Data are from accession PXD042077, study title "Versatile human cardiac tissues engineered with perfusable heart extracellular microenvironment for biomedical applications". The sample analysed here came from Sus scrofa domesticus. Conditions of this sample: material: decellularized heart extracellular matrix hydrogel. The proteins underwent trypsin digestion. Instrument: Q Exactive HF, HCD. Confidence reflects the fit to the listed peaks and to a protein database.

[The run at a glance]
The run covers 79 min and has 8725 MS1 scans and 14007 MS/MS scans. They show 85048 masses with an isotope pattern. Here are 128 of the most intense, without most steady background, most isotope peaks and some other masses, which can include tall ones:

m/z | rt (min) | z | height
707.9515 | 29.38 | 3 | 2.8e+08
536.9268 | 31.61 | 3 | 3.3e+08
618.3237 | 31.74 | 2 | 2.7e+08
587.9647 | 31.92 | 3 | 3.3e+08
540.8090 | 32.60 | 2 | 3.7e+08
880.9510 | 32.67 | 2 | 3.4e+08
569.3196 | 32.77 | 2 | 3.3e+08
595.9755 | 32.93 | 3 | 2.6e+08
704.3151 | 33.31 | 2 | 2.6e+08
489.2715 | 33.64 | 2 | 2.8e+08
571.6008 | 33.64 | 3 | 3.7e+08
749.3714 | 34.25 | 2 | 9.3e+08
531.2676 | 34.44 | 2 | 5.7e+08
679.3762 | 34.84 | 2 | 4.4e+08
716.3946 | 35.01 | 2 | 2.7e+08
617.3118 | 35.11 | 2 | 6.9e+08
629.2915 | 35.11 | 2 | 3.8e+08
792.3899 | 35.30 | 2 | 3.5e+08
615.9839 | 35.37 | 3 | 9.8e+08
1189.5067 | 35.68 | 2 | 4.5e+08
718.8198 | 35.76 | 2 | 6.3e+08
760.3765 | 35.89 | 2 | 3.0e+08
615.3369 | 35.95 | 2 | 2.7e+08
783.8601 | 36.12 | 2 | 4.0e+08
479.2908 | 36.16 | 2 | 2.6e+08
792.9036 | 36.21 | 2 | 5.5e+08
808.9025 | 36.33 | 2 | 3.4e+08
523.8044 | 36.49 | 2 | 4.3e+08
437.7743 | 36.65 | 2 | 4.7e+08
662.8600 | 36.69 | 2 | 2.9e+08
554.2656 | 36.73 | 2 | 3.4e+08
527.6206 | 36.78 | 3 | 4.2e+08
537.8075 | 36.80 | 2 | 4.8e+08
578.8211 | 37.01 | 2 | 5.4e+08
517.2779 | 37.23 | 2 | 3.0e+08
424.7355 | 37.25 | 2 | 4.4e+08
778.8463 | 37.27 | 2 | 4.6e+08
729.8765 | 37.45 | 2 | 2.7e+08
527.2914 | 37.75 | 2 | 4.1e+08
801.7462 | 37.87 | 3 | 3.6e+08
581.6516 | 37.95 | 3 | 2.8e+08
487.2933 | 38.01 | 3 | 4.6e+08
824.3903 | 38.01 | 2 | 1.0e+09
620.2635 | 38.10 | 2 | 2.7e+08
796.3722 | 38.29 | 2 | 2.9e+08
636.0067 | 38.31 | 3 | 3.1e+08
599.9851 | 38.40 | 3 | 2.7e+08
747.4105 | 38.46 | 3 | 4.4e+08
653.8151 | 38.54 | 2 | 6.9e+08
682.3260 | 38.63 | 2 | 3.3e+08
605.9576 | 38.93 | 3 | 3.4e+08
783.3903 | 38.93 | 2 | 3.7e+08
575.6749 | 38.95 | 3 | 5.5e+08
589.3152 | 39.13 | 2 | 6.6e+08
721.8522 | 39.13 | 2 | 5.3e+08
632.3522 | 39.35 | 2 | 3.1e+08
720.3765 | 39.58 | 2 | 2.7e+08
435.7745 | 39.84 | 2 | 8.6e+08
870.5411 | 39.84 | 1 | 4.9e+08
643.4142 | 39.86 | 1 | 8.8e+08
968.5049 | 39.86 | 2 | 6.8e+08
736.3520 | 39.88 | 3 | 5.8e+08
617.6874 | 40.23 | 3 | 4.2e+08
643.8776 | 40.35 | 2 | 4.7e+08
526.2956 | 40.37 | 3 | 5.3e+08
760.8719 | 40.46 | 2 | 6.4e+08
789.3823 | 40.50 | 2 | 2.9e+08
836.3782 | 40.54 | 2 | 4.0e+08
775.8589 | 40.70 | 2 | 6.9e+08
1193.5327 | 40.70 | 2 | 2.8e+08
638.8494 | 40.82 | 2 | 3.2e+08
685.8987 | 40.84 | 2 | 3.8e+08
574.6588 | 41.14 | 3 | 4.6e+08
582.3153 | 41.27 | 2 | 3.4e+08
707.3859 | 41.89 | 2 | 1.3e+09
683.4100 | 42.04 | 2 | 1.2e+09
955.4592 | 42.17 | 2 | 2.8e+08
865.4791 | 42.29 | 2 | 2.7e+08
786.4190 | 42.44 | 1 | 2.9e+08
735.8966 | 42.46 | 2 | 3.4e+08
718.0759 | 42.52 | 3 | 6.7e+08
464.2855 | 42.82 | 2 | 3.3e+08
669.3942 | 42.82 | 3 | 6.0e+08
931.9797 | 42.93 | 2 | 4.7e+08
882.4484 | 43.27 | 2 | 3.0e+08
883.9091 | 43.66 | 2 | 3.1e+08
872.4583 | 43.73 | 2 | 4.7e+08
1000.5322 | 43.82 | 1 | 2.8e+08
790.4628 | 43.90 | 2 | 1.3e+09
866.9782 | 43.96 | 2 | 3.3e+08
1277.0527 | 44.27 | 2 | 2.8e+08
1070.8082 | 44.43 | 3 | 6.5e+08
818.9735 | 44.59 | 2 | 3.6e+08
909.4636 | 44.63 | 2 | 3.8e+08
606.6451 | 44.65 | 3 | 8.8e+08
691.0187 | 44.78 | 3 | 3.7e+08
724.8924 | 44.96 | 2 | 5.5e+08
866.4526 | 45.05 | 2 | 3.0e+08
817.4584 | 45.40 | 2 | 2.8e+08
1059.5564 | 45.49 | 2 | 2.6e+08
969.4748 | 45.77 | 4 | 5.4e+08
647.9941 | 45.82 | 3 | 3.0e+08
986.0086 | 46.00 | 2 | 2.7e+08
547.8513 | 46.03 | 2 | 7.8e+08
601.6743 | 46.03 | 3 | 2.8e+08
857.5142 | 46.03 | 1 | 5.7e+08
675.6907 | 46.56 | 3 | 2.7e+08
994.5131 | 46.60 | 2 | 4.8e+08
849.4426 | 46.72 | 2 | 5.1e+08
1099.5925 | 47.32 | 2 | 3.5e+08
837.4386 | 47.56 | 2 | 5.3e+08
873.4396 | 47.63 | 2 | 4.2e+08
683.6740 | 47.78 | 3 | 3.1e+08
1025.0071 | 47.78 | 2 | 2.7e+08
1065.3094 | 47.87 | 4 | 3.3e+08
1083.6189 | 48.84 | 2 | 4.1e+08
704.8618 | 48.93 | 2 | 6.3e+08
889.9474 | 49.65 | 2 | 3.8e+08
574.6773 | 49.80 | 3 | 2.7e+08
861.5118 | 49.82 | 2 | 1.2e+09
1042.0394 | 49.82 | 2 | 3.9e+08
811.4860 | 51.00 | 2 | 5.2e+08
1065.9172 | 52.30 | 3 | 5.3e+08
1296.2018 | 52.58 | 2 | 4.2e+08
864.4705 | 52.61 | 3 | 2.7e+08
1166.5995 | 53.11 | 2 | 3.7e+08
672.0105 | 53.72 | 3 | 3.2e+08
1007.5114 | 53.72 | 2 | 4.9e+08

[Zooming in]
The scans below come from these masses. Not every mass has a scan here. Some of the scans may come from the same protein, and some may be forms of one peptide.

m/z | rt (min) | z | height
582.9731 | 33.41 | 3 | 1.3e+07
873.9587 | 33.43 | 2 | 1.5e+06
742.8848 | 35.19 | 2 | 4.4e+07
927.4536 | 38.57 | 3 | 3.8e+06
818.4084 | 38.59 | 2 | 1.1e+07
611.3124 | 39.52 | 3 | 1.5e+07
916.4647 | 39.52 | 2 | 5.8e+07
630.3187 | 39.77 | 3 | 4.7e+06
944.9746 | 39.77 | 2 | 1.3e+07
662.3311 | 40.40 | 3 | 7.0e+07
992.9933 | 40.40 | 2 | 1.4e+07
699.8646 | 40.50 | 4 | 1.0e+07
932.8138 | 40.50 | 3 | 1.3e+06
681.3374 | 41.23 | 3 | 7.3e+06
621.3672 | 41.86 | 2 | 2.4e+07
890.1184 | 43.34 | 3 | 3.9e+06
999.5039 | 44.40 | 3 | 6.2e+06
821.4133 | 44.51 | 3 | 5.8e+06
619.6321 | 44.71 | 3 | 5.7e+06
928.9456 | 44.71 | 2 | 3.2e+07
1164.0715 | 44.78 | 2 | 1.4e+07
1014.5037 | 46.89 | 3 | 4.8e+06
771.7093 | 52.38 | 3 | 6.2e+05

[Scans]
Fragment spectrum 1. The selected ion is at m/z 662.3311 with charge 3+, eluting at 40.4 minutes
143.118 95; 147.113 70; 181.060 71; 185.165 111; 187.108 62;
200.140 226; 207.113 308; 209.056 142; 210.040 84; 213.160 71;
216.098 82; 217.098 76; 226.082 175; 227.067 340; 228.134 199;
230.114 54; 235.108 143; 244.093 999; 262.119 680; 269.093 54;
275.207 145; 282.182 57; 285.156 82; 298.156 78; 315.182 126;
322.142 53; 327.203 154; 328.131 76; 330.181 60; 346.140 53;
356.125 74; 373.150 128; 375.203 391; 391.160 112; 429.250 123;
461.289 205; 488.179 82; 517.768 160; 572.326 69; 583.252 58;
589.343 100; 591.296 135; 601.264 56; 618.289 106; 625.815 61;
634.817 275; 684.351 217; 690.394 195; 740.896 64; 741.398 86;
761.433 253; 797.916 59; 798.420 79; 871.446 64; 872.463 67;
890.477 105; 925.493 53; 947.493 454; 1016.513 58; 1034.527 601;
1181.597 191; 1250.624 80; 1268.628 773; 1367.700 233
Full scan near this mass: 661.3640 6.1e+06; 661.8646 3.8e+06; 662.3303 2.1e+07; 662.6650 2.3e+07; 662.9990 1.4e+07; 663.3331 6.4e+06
Proposed sequence: DQFNLVSFSGEATQWKK (confident, 99%)
Source protein: Inter-alpha-trypsin inhibitor heavy chain H4 isoform 1 (A0A480IL91)
Annotated peaks: 147.11: y1; 185.17: internal-LV-CO; 187.11: internal-VS; 200.14: internal-NL-CO; 207.11: internal-SF-CO; 213.16: internal-LV; 216.10: a2; 217.10: internal-SF-H2O; 226.08: b2-H2O; 227.07: b2-NH3; 228.13: internal-NL; 230.11: internal-TQ; 235.11: internal-SF; 244.09: b2; 262.12: internal-FN; 275.21: y2; 315.18: internal-WK; 322.14: internal-SFS; 327.20: internal-NLV; 373.15: b3-H2O; 375.20: internal-FNL; 391.16: b3; 461.29: y3; 488.18: b4-NH3; 517.77: y9++; 572.33: y4-NH3; 589.34: y4; 591.30: y10++; 601.26: b5-NH3; 618.29: b5; 625.82: y11-H2O++; 634.82: y11++; 684.35: y12++; 690.39: y5; 740.90: y13++; 741.40: y13++ isotope; 761.43: y6; 797.92: y14++; 798.42: y14++ isotope; 871.45: y15++; 872.46: y7-H2O; 890.48: y7; 947.49: y8; 1016.51: y9-H2O; 1034.53: y9; 1181.60: y10; 1250.62: y11-H2O; 1268.63: y11; 1367.70: y12

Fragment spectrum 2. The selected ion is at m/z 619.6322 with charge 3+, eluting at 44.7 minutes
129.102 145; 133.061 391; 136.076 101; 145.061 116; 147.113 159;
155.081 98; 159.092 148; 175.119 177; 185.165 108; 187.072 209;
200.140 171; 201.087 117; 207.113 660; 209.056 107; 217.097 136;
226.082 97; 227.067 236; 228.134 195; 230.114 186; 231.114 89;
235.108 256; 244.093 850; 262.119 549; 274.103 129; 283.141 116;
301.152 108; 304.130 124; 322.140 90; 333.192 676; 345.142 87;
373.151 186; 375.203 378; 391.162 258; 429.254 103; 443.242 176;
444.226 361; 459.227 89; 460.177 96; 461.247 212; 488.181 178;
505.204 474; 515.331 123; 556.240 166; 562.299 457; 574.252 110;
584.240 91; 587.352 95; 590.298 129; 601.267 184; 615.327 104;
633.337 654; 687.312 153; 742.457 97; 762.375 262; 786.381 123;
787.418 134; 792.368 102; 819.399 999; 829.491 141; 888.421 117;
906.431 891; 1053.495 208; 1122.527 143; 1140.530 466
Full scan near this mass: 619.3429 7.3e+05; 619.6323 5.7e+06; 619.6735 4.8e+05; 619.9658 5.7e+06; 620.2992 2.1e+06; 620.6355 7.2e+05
Against scan 1, this peptide measures about 128.10 Da lighter. Shared peaks include that scan's b2, b3 and y1. Moved by the same mass: that scan's y3 to 333.19 (y2 here), y4 to 461.25 (y3 here), y5 to 562.30 (y4 here), y6 to 633.34 (y5 here), y7 to 762.38 (y6 here).
Proposed sequence: DQFNLVSFSGEATQWK (confident, 99%)
Source protein: Inter-alpha-trypsin inhibitor heavy chain H4 isoform 1 (A0A480IL91)
Annotated peaks: 129.10: y1-H2O; 145.06: internal-SG; 147.11: y1; 159.09: immonium W; 187.07: internal-GE; 200.14: internal-NL-CO; 201.09: internal-EA; 207.11: internal-SF-CO; 217.10: internal-SF-H2O; 226.08: b2-H2O; 227.07: b2-NH3; 228.13: internal-NL; 230.11: internal-TQ; 235.11: internal-SF; 244.09: b2; 262.12: internal-FN; 274.10: internal-SGE; 283.14: internal-ATQ-H2O; 301.15: internal-ATQ; 304.13: internal-SFS-H2O; 322.14: internal-SFS; 333.19: y2; 345.14: internal-SGEA; 373.15: b3-H2O; 375.20: internal-FNL; 391.16: b3; 443.24: y3-H2O; 444.23: y3-NH3; 461.25: y3; 488.18: b4-NH3; 505.20: b4; 562.30: y4; 601.27: b5-NH3; 615.33: y5-H2O; 633.34: y5; 762.38: y6; 786.38: b7-H2O; 819.40: y7; 888.42: y8-H2O; 906.43: y8; 1053.50: y9; 1122.53: y10-H2O; 1140.53: y10

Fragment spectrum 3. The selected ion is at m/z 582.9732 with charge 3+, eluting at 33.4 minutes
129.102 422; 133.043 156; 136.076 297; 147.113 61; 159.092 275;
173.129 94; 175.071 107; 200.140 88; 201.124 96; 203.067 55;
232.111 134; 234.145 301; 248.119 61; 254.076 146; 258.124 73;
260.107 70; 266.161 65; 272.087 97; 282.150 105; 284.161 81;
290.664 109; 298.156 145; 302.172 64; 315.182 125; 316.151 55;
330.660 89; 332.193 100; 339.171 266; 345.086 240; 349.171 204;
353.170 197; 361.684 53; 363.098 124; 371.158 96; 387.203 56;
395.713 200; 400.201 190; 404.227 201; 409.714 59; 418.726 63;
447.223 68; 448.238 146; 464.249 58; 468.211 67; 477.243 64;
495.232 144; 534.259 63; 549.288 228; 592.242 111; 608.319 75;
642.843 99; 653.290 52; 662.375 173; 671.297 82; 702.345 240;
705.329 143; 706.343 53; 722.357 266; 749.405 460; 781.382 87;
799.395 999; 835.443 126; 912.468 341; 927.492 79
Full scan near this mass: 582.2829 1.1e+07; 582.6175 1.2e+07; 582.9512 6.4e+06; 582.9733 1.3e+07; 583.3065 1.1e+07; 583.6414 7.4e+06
Proposed sequence: HKNDINIYSLTVDSK (confident, 99%)
Source protein: Inter-alpha-trypsin inhibitor heavy chain H4 isoform 1 (A0A480IL91)
Annotated peaks: 129.10: y1-H2O; 136.08: immonium Y; 147.11: y1; 234.15: y2; 248.12: b4++; 266.16: b2; 284.16: internal-SLT-H2O; 302.17: internal-SLT; 316.15: internal-TVD; 349.17: y3; 353.17: b6-NH3++; 361.68: b6++; 409.71: b7-NH3++; 448.24: y4; 495.23: b4; 549.29: y5; 608.32: b5; 662.38: y6; 705.33: b6-NH3; 722.36: b6; 749.41: y7; 835.44: b7; 912.47: y8

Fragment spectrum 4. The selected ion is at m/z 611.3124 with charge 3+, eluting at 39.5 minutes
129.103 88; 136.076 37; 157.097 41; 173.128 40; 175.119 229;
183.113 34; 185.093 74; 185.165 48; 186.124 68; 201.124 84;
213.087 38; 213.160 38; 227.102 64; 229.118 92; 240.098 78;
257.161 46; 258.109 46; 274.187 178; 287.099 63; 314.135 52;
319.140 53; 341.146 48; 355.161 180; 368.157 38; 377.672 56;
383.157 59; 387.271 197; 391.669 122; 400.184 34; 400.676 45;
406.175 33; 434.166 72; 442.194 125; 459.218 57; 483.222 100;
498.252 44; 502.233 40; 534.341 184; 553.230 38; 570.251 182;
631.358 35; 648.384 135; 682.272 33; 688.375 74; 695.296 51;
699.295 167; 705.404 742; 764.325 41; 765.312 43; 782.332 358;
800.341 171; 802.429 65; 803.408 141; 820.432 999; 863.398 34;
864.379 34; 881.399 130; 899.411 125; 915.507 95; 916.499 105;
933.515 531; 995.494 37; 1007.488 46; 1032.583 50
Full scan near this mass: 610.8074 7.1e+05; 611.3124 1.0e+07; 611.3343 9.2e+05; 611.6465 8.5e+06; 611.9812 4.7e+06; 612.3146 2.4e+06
Proposed sequence: SPEQQETVLDGNFIVR (confident, 99%)
Source protein: Inter-alpha-trypsin inhibitor heavy chain H4 isoform 1 (A0A480IL91)
Annotated peaks: 157.10: a2; 173.13: internal-TV-CO; 175.12: y1; 183.11: internal-TV-H2O; 185.09: b2; 185.17: internal-VL-CO; 201.12: internal-TV; 213.16: internal-VL; 227.10: internal-PE; 229.12: internal-LD; 240.10: internal-EQ-H2O; 257.16: y2-NH3; 258.11: internal-EQ; 274.19: y2; 287.10: internal-DGN; 314.14: b3; 319.14: internal-GNF; 355.16: internal-PEQ; 387.27: y3; 400.18: internal-LDGN; 434.17: internal-DGNF; 442.19: b4; 483.22: internal-PEQQ; 534.34: y4; 553.23: b5-NH3; 570.25: b5; 631.36: y5-NH3; 648.38: y5; 682.27: b6-NH3; 688.38: y6-NH3; 699.30: b6; 705.40: y6; 782.33: b7-H2O; 800.34: b7; 803.41: y7-NH3; 820.43: y7; 881.40: b8-H2O; 899.41: b8; 915.51: y8-H2O; 933.52: y8; 1032.58: y9

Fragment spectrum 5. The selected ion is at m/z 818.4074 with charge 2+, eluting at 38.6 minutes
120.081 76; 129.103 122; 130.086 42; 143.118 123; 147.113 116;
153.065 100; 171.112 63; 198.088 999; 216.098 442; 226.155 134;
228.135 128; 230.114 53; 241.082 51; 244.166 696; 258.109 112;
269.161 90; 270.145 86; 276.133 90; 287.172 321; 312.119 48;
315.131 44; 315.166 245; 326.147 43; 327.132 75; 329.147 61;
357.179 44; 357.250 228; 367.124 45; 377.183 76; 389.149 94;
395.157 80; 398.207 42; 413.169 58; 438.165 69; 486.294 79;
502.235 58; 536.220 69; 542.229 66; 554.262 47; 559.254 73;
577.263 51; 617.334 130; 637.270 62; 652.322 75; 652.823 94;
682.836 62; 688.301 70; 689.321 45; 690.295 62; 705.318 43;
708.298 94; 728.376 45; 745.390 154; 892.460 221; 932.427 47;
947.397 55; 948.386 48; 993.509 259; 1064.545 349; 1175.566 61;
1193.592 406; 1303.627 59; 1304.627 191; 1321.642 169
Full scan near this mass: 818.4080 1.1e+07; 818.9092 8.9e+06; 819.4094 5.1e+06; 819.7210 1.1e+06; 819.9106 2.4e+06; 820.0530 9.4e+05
Proposed sequence: GSAVQEATFQMELPK (confident, 99%)
Source protein: Inter-alpha-trypsin inhibitor heavy chain H4 isoform 1 (A0A480IL91)
Annotated peaks: 120.08: immonium F; 129.10: y1-H2O; 130.09: y1-NH3; 143.12: internal-AV-CO; 147.11: y1; 171.11: internal-AV; 198.09: b3-H2O; 216.10: b3; 226.16: y2-H2O; 228.14: internal-VQ; 230.11: internal-QE-CO; 244.17: y2; 258.11: internal-QE; 276.13: internal-FQ; 287.17: a4; 315.17: b4; 329.15: internal-QEA; 357.18: internal-VQE; 357.25: y3; 377.18: internal-TFQ; 389.15: internal-QME; 486.29: y4; 502.24: internal-QMEL; 536.22: internal-FQME; 554.26: b6-H2O; 617.33: y5; 652.32: y11-H2O++; 652.82: y11-H2O++ isotope; 745.39: y6; 892.46: y7; 993.51: y8; 1064.55: y9; 1193.59: y10; 1303.63: y11-H2O; 1304.63: y11-NH3; 1321.64: y11

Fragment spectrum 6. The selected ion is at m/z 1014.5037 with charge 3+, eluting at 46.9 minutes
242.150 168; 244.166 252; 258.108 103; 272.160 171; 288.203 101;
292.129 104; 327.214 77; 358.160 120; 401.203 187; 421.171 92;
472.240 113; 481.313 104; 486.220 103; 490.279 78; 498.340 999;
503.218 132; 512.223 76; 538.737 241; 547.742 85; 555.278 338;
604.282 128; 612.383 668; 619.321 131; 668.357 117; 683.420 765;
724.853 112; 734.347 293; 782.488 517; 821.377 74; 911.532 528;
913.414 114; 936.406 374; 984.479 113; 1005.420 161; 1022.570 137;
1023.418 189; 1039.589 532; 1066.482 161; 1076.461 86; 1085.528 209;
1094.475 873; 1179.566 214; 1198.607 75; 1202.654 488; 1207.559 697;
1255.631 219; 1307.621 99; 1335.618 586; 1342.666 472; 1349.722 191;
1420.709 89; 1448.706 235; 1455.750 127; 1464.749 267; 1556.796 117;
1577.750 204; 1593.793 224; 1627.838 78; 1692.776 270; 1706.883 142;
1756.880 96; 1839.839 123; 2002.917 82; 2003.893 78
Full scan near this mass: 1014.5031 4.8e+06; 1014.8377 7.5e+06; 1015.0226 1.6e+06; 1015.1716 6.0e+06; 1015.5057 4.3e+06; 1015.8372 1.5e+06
Proposed sequence: [Carbamidomethyl]-RIYEDSDSALQLEDFYQEVANPLLR (possible, 55%)
Source protein: Inter-alpha-trypsin inhibitor heavy chain H4 isoform 1 (A0A480IL91), if the peptide is right
Annotated peaks: 242.15: internal-LQ; 258.11: internal-QE; 272.16: internal-SAL; 288.20: y2; 292.13: internal-YQ; 327.21: b2; 358.16: internal-LED; 421.17: internal-YQE; 481.31: y4-NH3; 486.22: internal-QLED; 490.28: b3; 498.34: y4; 503.22: b8-H2O++; 512.22: b8++; 538.74: b9-H2O++; 547.74: b9++; 604.28: b10++; 612.38: y5; 619.32: b4; 683.42: y6; 724.85: b12++; 734.35: b5; 782.49: y7; 821.38: b6; 911.53: y8; 936.41: b7; 1005.42: b8-H2O; 1022.57: y9-NH3; 1039.59: y9; 1066.48: a9; 1076.46: b9-H2O; 1094.48: b9; 1179.57: a10; 1202.65: y10; 1207.56: b10; 1307.62: a11; 1335.62: b11; 1349.72: y11; 1420.71: a12; 1448.71: b12; 1464.75: y12; 1577.75: b13; 1593.79: y13; 1692.78: b14; 1706.88: y14; 1839.84: b15; 2002.92: b16

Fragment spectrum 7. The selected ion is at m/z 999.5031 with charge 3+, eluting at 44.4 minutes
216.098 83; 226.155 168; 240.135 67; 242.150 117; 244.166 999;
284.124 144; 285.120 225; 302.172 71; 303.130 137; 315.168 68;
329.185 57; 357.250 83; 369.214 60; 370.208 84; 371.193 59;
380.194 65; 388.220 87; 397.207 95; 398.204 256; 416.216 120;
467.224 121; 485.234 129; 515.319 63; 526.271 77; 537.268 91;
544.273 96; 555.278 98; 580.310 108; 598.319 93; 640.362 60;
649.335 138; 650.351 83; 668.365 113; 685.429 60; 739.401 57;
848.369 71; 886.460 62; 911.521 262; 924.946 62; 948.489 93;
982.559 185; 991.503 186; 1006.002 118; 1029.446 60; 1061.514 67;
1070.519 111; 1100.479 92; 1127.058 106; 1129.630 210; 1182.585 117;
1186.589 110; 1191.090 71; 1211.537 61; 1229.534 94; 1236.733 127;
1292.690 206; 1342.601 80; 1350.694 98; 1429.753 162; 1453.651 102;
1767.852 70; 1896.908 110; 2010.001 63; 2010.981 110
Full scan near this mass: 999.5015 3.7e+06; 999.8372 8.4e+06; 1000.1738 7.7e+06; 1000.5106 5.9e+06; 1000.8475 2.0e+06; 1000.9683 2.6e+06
Proposed sequence: TVTGGSIQIEN[Deamidated]GYFVHYFAPEGLSAIPK (probable, 90%)
Source protein: Inter-alpha-trypsin inhibitor heavy chain H4 isoform 1 (A0A480IL91)
Annotated peaks: 216.10: internal-TGG; 226.16: y2-H2O; 242.15: internal-IQ; 244.17: y2; 284.12: internal-PEG; 302.17: b3; 303.13: internal-TGGS; 315.17: internal-VTGG; 357.25: y3; 369.21: internal-SAIP; 371.19: internal-QIE; 388.22: a5; 397.21: internal-PEGL; 398.20: b5-H2O; 416.22: b5; 485.23: b6-H2O; 515.32: y5; 555.28: internal-PEGLSA; 598.32: b7-H2O; 685.43: y7; 911.52: y9; 948.49: y17++; 982.56: y10; 1006.00: y18++; 1061.51: y19-H2O++; 1070.52: y19++; 1127.06: y20++; 1129.63: y11; 1182.59: y21-NH3++; 1191.09: y21++; 1292.69: y12; 1429.75: y13; 2010.98: y18

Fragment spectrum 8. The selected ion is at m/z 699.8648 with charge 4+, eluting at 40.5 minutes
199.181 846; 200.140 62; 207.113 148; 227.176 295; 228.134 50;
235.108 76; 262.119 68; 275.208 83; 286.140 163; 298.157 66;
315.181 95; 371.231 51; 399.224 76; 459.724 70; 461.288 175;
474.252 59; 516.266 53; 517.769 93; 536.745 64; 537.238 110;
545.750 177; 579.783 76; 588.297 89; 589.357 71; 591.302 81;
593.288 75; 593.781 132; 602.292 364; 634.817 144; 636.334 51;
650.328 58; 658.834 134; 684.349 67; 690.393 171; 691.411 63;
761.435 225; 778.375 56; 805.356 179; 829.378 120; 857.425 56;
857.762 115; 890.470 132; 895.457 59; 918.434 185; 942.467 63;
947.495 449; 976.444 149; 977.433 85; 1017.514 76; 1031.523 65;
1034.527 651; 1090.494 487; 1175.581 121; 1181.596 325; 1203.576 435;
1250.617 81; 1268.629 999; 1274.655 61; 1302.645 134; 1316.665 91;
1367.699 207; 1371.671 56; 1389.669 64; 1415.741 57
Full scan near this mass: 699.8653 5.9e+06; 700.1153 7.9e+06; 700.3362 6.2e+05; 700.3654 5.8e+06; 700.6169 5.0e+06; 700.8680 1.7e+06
Against scan 1, the neutral mass is about 811.46 Da heavier. The peaks in common include that scan's y9, y9++, y10, y10++, y11, y11++, y12 and y12++.
Proposed sequence: ILGDLGSRDQFNLVSFSGEATQWKK (confident, 99%)
Source protein: Inter-alpha-trypsin inhibitor heavy chain H4 isoform 1 (A0A480IL91)
Annotated peaks: 199.18: a2; 200.14: internal-NL-CO; 207.11: internal-SF-CO; 227.18: b2; 228.13: internal-NL; 235.11: internal-SF; 262.12: internal-FN; 275.21: y2; 286.14: internal-LGD; 315.18: internal-WK; 371.23: a4; 399.22: b4; 461.29: y3; 474.25: y8++; 517.77: y9++; 591.30: y10++; 634.82: y11++; 658.83: b12++; 684.35: y12++; 690.39: y5; 761.44: y6; 857.43: y23+++; 857.76: y23+++ isotope; 890.47: y7; 947.50: y8; 1034.53: y9; 1181.60: y10; 1250.62: y11-H2O; 1268.63: y11; 1316.67: b12; 1367.70: y12

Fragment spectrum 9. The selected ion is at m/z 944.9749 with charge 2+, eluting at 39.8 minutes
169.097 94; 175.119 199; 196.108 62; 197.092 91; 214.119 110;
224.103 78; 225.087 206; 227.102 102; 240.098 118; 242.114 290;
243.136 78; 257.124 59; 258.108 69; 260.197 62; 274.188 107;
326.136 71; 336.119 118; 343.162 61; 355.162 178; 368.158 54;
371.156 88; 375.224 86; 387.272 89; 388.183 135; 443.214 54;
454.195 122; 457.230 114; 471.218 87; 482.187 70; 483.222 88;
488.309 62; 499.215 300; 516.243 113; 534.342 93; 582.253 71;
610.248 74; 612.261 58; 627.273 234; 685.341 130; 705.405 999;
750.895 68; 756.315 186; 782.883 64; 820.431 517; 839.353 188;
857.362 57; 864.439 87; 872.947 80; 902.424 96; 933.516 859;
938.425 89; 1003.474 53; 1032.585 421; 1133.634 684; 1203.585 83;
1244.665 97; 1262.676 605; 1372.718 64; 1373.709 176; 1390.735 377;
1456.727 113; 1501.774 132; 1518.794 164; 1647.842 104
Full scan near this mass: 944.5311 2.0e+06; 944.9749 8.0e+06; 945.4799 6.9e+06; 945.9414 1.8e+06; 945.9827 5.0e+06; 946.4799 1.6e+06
Relative to scan 4, the neutral mass is about 57.02 Da heavier. Recurring here: that scan's y1, y2, y3, y4, y6, y7, y8 and y9. Moved by the same mass: scan 4's b2 to 242.11, b3 to 371.16, b4 to 499.22, b5 to 627.27, b6 to 756.32.
Proposed sequence: [Carbamidomethyl]-SPEQQETVLDGNFIVR (probable, 85%)
Source protein: Inter-alpha-trypsin inhibitor heavy chain H4 isoform 1 (A0A480IL91)
Annotated peaks: 175.12: y1; 214.12: a2; 224.10: b2-H2O; 227.10: internal-PE; 240.10: internal-EQ-H2O; 242.11: b2; 257.12: internal-QQ; 258.11: internal-EQ; 274.19: y2; 343.16: a3; 355.16: internal-PEQ; 371.16: b3; 387.27: y3; 471.22: a4; 482.19: b4-NH3; 483.22: internal-PEQQ; 499.22: b4; 534.34: y4; 610.25: b5-NH3; 612.26: internal-PEQQE; 627.27: b5; 705.41: y6; 750.90: y13-H2O++; 756.32: b6; 820.43: y7; 839.35: b7-H2O; 857.36: b7; 864.44: y15-NH3++; 872.95: y15++; 933.52: y8; 938.43: b8-H2O; 1032.59: y9; 1133.63: y10; 1244.67: y11-H2O; 1262.68: y11; 1372.72: y12-H2O; 1373.71: y12-NH3; 1390.74: y12; 1501.77: y13-NH3; 1518.79: y13; 1647.84: y14

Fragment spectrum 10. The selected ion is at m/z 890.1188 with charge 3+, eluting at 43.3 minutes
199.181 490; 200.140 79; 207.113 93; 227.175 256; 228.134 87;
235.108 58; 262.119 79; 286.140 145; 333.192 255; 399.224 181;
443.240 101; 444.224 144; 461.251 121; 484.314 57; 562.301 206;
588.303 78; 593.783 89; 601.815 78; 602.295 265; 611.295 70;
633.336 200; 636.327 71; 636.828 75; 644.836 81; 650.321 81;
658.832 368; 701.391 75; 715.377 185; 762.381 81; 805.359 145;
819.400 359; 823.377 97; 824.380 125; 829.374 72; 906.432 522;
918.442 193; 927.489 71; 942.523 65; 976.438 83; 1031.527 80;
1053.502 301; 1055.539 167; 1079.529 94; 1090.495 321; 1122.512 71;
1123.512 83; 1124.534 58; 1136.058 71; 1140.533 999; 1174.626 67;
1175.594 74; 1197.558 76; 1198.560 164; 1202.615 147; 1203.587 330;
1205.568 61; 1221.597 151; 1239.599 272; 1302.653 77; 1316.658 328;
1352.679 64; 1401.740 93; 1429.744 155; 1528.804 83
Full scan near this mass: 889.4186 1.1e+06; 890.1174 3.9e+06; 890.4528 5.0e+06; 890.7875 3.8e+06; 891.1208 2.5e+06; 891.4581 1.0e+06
Compared with scan 8, this peptide measures about 128.10 Da lighter. Recurring here: scan 8's b2, b4, b12 and b12++. Moved by the same mass: scan 8's y3 to 333.19 (y2 here), y5 to 562.30 (y4 here), y6 to 633.34 (y5 here), y7 to 762.38 (y6 here), y8 to 819.40 (y7 here).
Proposed sequence: ILGDLGSRDQFNLVSFSGEATQWK (confident, 99%)
Source protein: Inter-alpha-trypsin inhibitor heavy chain H4 isoform 1 (A0A480IL91)
Annotated peaks: 199.18: a2; 200.14: internal-NL-CO; 207.11: internal-SF-CO; 227.18: b2; 228.13: internal-NL; 235.11: internal-SF; 262.12: internal-FN; 286.14: internal-LGD; 333.19: y2; 399.22: b4; 443.24: y3-H2O; 444.22: y3-NH3; 461.25: y3; 562.30: y4; 601.82: b11++; 611.30: y11-H2O++; 633.34: y5; 650.32: b12-NH3++; 658.83: b12++; 715.38: b13++; 762.38: y6; 819.40: y7; 906.43: y8; 927.49: b9; 1053.50: y9; 1055.54: b10; 1122.51: y10-H2O; 1123.51: y10-NH3; 1140.53: y10; 1174.63: a11; 1202.62: b11; 1221.60: y22++; 1239.60: y11; 1316.66: b12; 1352.68: y12; 1401.74: a13; 1429.74: b13; 1528.80: b14

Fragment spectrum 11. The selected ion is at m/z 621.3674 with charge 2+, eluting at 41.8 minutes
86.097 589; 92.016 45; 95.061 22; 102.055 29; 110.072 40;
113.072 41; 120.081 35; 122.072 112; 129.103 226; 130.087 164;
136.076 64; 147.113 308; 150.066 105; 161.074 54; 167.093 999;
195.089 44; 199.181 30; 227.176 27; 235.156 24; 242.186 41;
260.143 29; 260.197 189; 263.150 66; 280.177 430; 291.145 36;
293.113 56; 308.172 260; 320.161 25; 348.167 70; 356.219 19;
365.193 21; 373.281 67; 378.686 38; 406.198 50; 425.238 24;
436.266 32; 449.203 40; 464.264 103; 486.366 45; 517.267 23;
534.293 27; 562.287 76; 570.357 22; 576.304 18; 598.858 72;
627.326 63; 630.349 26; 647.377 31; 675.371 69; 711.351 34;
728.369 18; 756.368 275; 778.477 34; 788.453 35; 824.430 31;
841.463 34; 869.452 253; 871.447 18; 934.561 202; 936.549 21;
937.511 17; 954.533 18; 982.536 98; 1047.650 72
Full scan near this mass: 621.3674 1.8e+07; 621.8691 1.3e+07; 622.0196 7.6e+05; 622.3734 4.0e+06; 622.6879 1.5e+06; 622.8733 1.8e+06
Proposed sequence: [Carbamidomethyl]-HLGVYELLLK (possible, 50%); or H[Carbamidomethyl]LGVYELLLK (possible, 40%)
Source protein: Inter-alpha-trypsin inhibitor heavy chain H4 isoform 1 (A0A480IL91)
Annotated peaks for the leading candidate: 86.10: immonium L/I; 102.06: immonium E; 110.07: immonium H; 129.10: y1-H2O; 130.09: y1-NH3; 136.08: immonium Y; 147.11: y1; 167.09: a1; 195.09: b1; 199.18: internal-LL-CO; 227.18: internal-LL; 242.19: y2-H2O; 260.20: y2; 280.18: a2; 293.11: internal-YE; 308.17: b2; 320.16: internal-GVY; 356.22: internal-ELL; 365.19: b3; 373.28: y3; 378.69: b6++; 406.20: internal-YEL; 436.27: a4; 449.20: internal-GVYE; 464.26: b4; 486.37: y4; 627.33: b5; 728.37: a6; 756.37: b6; 778.48: y6; 841.46: a7; 869.45: b7; 934.56: y8; 982.54: b8; 1047.65: y9

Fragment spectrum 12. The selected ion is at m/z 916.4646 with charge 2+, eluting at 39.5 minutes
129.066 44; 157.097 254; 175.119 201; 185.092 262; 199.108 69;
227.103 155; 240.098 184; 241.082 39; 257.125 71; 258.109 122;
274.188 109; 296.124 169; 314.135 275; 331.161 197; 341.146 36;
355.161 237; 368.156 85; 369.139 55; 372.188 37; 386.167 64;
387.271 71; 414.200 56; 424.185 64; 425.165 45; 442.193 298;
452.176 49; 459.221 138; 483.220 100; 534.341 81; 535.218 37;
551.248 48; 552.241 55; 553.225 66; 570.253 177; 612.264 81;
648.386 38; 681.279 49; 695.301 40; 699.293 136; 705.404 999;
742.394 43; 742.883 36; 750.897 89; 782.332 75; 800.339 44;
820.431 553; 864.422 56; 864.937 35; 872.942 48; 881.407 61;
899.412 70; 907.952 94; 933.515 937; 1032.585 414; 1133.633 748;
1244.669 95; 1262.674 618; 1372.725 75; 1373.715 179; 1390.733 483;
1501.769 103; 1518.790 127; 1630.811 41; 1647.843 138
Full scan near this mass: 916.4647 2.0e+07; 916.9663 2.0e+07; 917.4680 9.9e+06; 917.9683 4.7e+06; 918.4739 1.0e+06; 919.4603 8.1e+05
The same neutral mass as scan 4, in a different charge state and at about the same time. The peaks in common include that scan's y2, y3, y4, y5, y6, y7, y8 and y9.
Proposed sequence: SPEQQETVLDGNFIVR (confident, 99%)
Source protein: Inter-alpha-trypsin inhibitor heavy chain H4 isoform 1 (A0A480IL91)
Annotated peaks: 157.10: a2; 175.12: y1; 185.09: b2; 199.11: internal-PE-CO; 227.10: internal-PE; 240.10: internal-EQ-H2O; 257.13: internal-QQ; 258.11: internal-EQ; 274.19: y2; 296.12: b3-H2O; 314.14: b3; 355.16: internal-PEQ; 368.16: internal-EQQ-H2O; 386.17: internal-EQQ; 387.27: y3; 414.20: a4; 424.19: b4-H2O; 425.17: b4-NH3; 442.19: b4; 483.22: internal-PEQQ; 534.34: y4; 552.24: b5-H2O; 553.23: b5-NH3; 570.25: b5; 612.26: internal-PEQQE; 648.39: y5; 681.28: b6-H2O; 699.29: b6; 705.40: y6; 750.90: y13-H2O++; 782.33: b7-H2O; 800.34: b7; 820.43: y7; 872.94: y15++; 881.41: b8-H2O; 899.41: b8; 907.95: precursor-NH3++; 933.52: y8; 1032.59: y9; 1133.63: y10; 1244.67: y11-H2O; 1262.67: y11; 1372.73: y12-H2O; 1373.72: y12-NH3; 1390.73: y12; 1501.77: y13-NH3; 1518.79: y13; 1630.81: y14-NH3; 1647.84: y14

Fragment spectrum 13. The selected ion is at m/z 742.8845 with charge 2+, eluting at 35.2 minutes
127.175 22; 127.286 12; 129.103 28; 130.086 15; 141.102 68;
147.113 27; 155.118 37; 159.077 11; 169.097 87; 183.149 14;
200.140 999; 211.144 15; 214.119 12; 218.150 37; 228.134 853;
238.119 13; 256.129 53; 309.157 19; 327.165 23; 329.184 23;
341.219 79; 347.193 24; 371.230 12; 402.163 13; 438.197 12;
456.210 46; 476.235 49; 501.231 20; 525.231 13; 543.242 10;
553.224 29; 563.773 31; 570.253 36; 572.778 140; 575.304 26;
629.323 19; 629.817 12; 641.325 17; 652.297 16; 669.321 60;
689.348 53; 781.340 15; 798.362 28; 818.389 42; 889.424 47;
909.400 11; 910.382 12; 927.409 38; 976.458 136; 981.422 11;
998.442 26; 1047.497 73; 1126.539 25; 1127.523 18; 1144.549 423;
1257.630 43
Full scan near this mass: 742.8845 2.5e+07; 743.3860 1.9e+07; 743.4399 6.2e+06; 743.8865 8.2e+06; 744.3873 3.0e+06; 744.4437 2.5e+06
Proposed sequence: [Carbamidomethyl]-GLLPASAENVEEAK (likely, 70%)
Source protein: Inter-alpha-trypsin inhibitor heavy chain H4 isoform 1 (A0A480IL91), if the peptide is right
Annotated peaks: 129.10: y1-H2O; 130.09: y1-NH3; 141.10: internal-PA-CO; 147.11: y1; 159.08: internal-AS; 169.10: internal-PA; 183.15: internal-LP-CO; 200.14: a2; 211.14: internal-LP; 214.12: internal-NV; 218.15: y2; 228.13: b2; 238.12: internal-PAS-H2O; 256.13: internal-PAS; 327.17: internal-PASA; 329.18: y3-H2O; 341.22: b3; 347.19: y3; 402.16: internal-SAEN; 456.21: internal-PASAE; 476.24: y4; 563.77: y11-H2O++; 570.25: internal-PASAEN; 572.78: y11++; 575.30: y5; 629.32: y12++; 689.35: y6; 818.39: y7; 889.42: y8; 976.46: y9; 1047.50: y10; 1126.54: y11-H2O; 1127.52: y11-NH3; 1144.55: y11; 1257.63: y12

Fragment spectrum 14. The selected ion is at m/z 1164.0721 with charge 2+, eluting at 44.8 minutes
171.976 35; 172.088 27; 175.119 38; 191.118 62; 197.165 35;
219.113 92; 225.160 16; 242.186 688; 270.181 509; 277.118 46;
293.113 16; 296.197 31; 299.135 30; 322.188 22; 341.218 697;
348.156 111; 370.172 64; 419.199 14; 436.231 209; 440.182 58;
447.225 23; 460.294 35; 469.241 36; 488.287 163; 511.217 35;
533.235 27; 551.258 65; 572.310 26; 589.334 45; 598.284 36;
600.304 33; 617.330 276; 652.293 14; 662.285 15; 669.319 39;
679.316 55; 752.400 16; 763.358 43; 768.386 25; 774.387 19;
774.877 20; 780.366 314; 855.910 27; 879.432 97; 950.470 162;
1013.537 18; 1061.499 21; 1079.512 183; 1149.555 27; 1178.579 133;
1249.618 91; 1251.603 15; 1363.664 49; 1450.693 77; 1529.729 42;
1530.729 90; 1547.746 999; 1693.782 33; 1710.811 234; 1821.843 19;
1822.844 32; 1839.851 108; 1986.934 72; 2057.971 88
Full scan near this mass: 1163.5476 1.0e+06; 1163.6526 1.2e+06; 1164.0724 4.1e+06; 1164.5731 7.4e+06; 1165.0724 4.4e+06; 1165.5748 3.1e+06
Proposed sequence: [Carbamidomethyl]-LVAFEYPSNAVEAVTQDNFR (likely, 70%)
Source protein: Inter-alpha-trypsin inhibitor heavy chain H4 isoform 1 (A0A480IL91), if the peptide is right
Annotated peaks: 175.12: y1; 191.12: internal-AF-CO; 219.11: internal-AF; 242.19: a2; 270.18: b2; 277.12: internal-FE; 293.11: internal-EY; 299.14: internal-PSN; 322.19: y2; 341.22: b3; 348.16: internal-AFE; 370.17: internal-PSNA; 419.20: y3-NH3; 436.23: y3; 440.18: internal-FEY; 447.23: internal-VAFE; 460.29: a4; 469.24: internal-PSNAV; 488.29: b4; 511.22: internal-AFEY; 551.26: y4; 589.33: a5; 598.28: internal-PSNAVE; 617.33: b5; 662.29: y5-NH3; 679.32: y5; 780.37: y6; 855.91: y15++; 879.43: y7; 950.47: y8; 1061.50: b9-NH3; 1079.51: y9; 1149.56: b10; 1178.58: y10; 1249.62: y11; 1363.66: y12; 1450.69: y13; 1529.73: y14-H2O; 1693.78: y15-NH3; 1710.81: y15; 1821.84: y16-H2O; 1822.84: y16-H2O isotope; 1839.85: y16; 1986.93: y17; 2057.97: y18

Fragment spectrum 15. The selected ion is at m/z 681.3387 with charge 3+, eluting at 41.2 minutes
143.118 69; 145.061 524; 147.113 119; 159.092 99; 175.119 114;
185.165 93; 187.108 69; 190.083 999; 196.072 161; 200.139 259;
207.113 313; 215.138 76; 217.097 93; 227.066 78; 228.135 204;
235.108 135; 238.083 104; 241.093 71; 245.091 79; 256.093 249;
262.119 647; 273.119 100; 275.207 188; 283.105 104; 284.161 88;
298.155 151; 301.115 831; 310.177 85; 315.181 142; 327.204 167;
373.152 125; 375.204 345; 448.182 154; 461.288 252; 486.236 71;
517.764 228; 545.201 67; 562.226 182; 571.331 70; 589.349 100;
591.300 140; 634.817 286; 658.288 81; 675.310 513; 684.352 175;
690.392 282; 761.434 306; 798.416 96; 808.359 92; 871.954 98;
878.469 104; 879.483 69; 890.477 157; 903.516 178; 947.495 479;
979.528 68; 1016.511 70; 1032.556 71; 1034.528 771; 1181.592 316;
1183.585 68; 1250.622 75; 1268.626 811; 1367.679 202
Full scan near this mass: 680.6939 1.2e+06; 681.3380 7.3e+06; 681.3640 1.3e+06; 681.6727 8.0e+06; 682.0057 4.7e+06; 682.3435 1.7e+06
Relative to scan 1, this peptide measures about 57.02 Da heavier. Shared peaks include that scan's y8, y9, y9++, y10, y10++, y11, y11++ and y12++. Moved by the same mass: that scan's b2 to 301.12, b3 to 448.18, b5 to 675.31.
Proposed sequence: [Carbamidomethyl]-DQFNLVSFSGEATQWKK (likely, 70%)
Source protein: Inter-alpha-trypsin inhibitor heavy chain H4 isoform 1 (A0A480IL91), if the peptide is right
Annotated peaks: 145.06: a1; 147.11: y1; 159.09: immonium W; 187.11: internal-VS; 200.14: internal-NL-CO; 207.11: internal-SF-CO; 217.10: internal-SF-H2O; 228.14: internal-NL; 235.11: internal-SF; 262.12: internal-FN; 273.12: a2; 275.21: y2; 283.11: b2-H2O; 301.12: b2; 315.18: internal-WK; 327.20: internal-NLV; 375.20: internal-FNL; 448.18: b3; 461.29: y3; 517.76: y9++; 545.20: b4-NH3; 562.23: b4; 571.33: y4-H2O; 589.35: y4; 591.30: y10++; 634.82: y11++; 658.29: b5-NH3; 675.31: b5; 684.35: y12++; 690.39: y5; 761.43: y6; 890.48: y7; 947.50: y8; 1016.51: y9-H2O; 1034.53: y9; 1181.59: y10; 1250.62: y11-H2O; 1268.63: y11

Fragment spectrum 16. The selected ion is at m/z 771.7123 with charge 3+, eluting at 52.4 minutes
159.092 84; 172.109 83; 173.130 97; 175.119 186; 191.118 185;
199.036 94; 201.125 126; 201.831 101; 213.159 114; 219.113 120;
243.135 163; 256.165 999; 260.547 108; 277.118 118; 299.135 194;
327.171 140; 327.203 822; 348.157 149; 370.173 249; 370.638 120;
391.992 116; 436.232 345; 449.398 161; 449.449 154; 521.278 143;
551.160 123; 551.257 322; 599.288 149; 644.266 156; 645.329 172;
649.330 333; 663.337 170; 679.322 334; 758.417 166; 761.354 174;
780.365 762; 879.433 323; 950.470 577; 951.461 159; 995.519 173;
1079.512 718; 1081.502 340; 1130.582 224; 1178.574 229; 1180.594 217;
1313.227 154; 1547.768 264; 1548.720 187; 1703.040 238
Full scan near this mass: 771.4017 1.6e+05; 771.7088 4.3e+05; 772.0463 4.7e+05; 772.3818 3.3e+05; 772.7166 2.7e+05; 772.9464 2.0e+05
Proposed sequence: [Carbamyl]-LVAFEYPSNAVEAVTQDNFR (probable, 85%)
Source protein: Inter-alpha-trypsin inhibitor heavy chain H4 isoform 1 (A0A480IL91)
Annotated peaks: 173.13: internal-VT-CO; 175.12: y1; 191.12: internal-AF-CO; 201.13: internal-VT; 219.11: internal-AF; 256.17: b2; 277.12: internal-FE; 299.14: internal-PSN; 327.20: b3; 348.16: internal-AFE; 370.17: internal-PSNA; 436.23: y3; 551.26: y4; 679.32: y5; 780.37: y6; 879.43: y7; 950.47: b8; 1079.51: y9; 1178.57: y10; 1547.77: y14

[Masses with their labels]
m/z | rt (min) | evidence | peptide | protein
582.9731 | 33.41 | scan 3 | HKNDINIYSLTVDSK | Inter-alpha-trypsin inhibitor heavy chain H4 isoform 1 (A0A480IL91)
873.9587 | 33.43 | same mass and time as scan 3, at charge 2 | HKNDINIYSLTVDSK | Inter-alpha-trypsin inhibitor heavy chain H4 isoform 1 (A0A480IL91)
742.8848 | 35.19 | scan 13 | [Carbamidomethyl]-GLLPASAENVEEAK (uncertain) | Inter-alpha-trypsin inhibitor heavy chain H4 isoform 1 (A0A480IL91), if the peptide is right
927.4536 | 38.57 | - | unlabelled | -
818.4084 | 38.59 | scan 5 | GSAVQEATFQMELPK | Inter-alpha-trypsin inhibitor heavy chain H4 isoform 1 (A0A480IL91)
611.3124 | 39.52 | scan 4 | SPEQQETVLDGNFIVR | Inter-alpha-trypsin inhibitor heavy chain H4 isoform 1 (A0A480IL91)
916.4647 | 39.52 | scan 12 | SPEQQETVLDGNFIVR | Inter-alpha-trypsin inhibitor heavy chain H4 isoform 1 (A0A480IL91)
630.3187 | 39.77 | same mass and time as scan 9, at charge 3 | [Carbamidomethyl]-SPEQQETVLDGNFIVR | Inter-alpha-trypsin inhibitor heavy chain H4 isoform 1 (A0A480IL91)
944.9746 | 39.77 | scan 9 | [Carbamidomethyl]-SPEQQETVLDGNFIVR | Inter-alpha-trypsin inhibitor heavy chain H4 isoform 1 (A0A480IL91)
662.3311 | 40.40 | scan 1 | DQFNLVSFSGEATQWKK | Inter-alpha-trypsin inhibitor heavy chain H4 isoform 1 (A0A480IL91)
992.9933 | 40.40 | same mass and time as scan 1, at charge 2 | DQFNLVSFSGEATQWKK | Inter-alpha-trypsin inhibitor heavy chain H4 isoform 1 (A0A480IL91)
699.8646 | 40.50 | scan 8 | ILGDLGSRDQFNLVSFSGEATQWKK | Inter-alpha-trypsin inhibitor heavy chain H4 isoform 1 (A0A480IL91)
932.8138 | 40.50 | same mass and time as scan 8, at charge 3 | ILGDLGSRDQFNLVSFSGEATQWKK | Inter-alpha-trypsin inhibitor heavy chain H4 isoform 1 (A0A480IL91)
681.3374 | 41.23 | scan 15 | [Carbamidomethyl]-DQFNLVSFSGEATQWKK (uncertain) | Inter-alpha-trypsin inhibitor heavy chain H4 isoform 1 (A0A480IL91), if the peptide is right
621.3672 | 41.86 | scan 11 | [Carbamidomethyl]-HLGVYELLLK (site uncertain) | Inter-alpha-trypsin inhibitor heavy chain H4 isoform 1 (A0A480IL91)
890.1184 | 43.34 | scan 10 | ILGDLGSRDQFNLVSFSGEATQWK | Inter-alpha-trypsin inhibitor heavy chain H4 isoform 1 (A0A480IL91)
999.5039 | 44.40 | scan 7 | TVTGGSIQIEN[Deamidated]GYFVHYFAPEGLSAIPK | Inter-alpha-trypsin inhibitor heavy chain H4 isoform 1 (A0A480IL91)
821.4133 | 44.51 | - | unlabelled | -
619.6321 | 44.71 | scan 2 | DQFNLVSFSGEATQWK | Inter-alpha-trypsin inhibitor heavy chain H4 isoform 1 (A0A480IL91)
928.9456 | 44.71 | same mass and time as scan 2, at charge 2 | DQFNLVSFSGEATQWK | Inter-alpha-trypsin inhibitor heavy chain H4 isoform 1 (A0A480IL91)
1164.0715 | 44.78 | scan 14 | [Carbamidomethyl]-LVAFEYPSNAVEAVTQDNFR (uncertain) | Inter-alpha-trypsin inhibitor heavy chain H4 isoform 1 (A0A480IL91), if the peptide is right
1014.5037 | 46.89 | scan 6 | [Carbamidomethyl]-RIYEDSDSALQLEDFYQEVANPLLR (uncertain) | Inter-alpha-trypsin inhibitor heavy chain H4 isoform 1 (A0A480IL91), if the peptide is right
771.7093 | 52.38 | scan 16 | [Carbamyl]-LVAFEYPSNAVEAVTQDNFR | Inter-alpha-trypsin inhibitor heavy chain H4 isoform 1 (A0A480IL91)

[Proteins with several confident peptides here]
- Scans 1, 2, 3, 4, 5, 7, 8, 9, 10, 11, 12 and 16: 10 peptides of Inter-alpha-trypsin inhibitor heavy chain H4 isoform 1 (A0A480IL91). These scans cover residues 29-43, 61-75, 153-162, 225-240, 246-273, 300-324 and 464-483 of its 925 residues. Scans 6, 13, 14 and 15 may belong here too.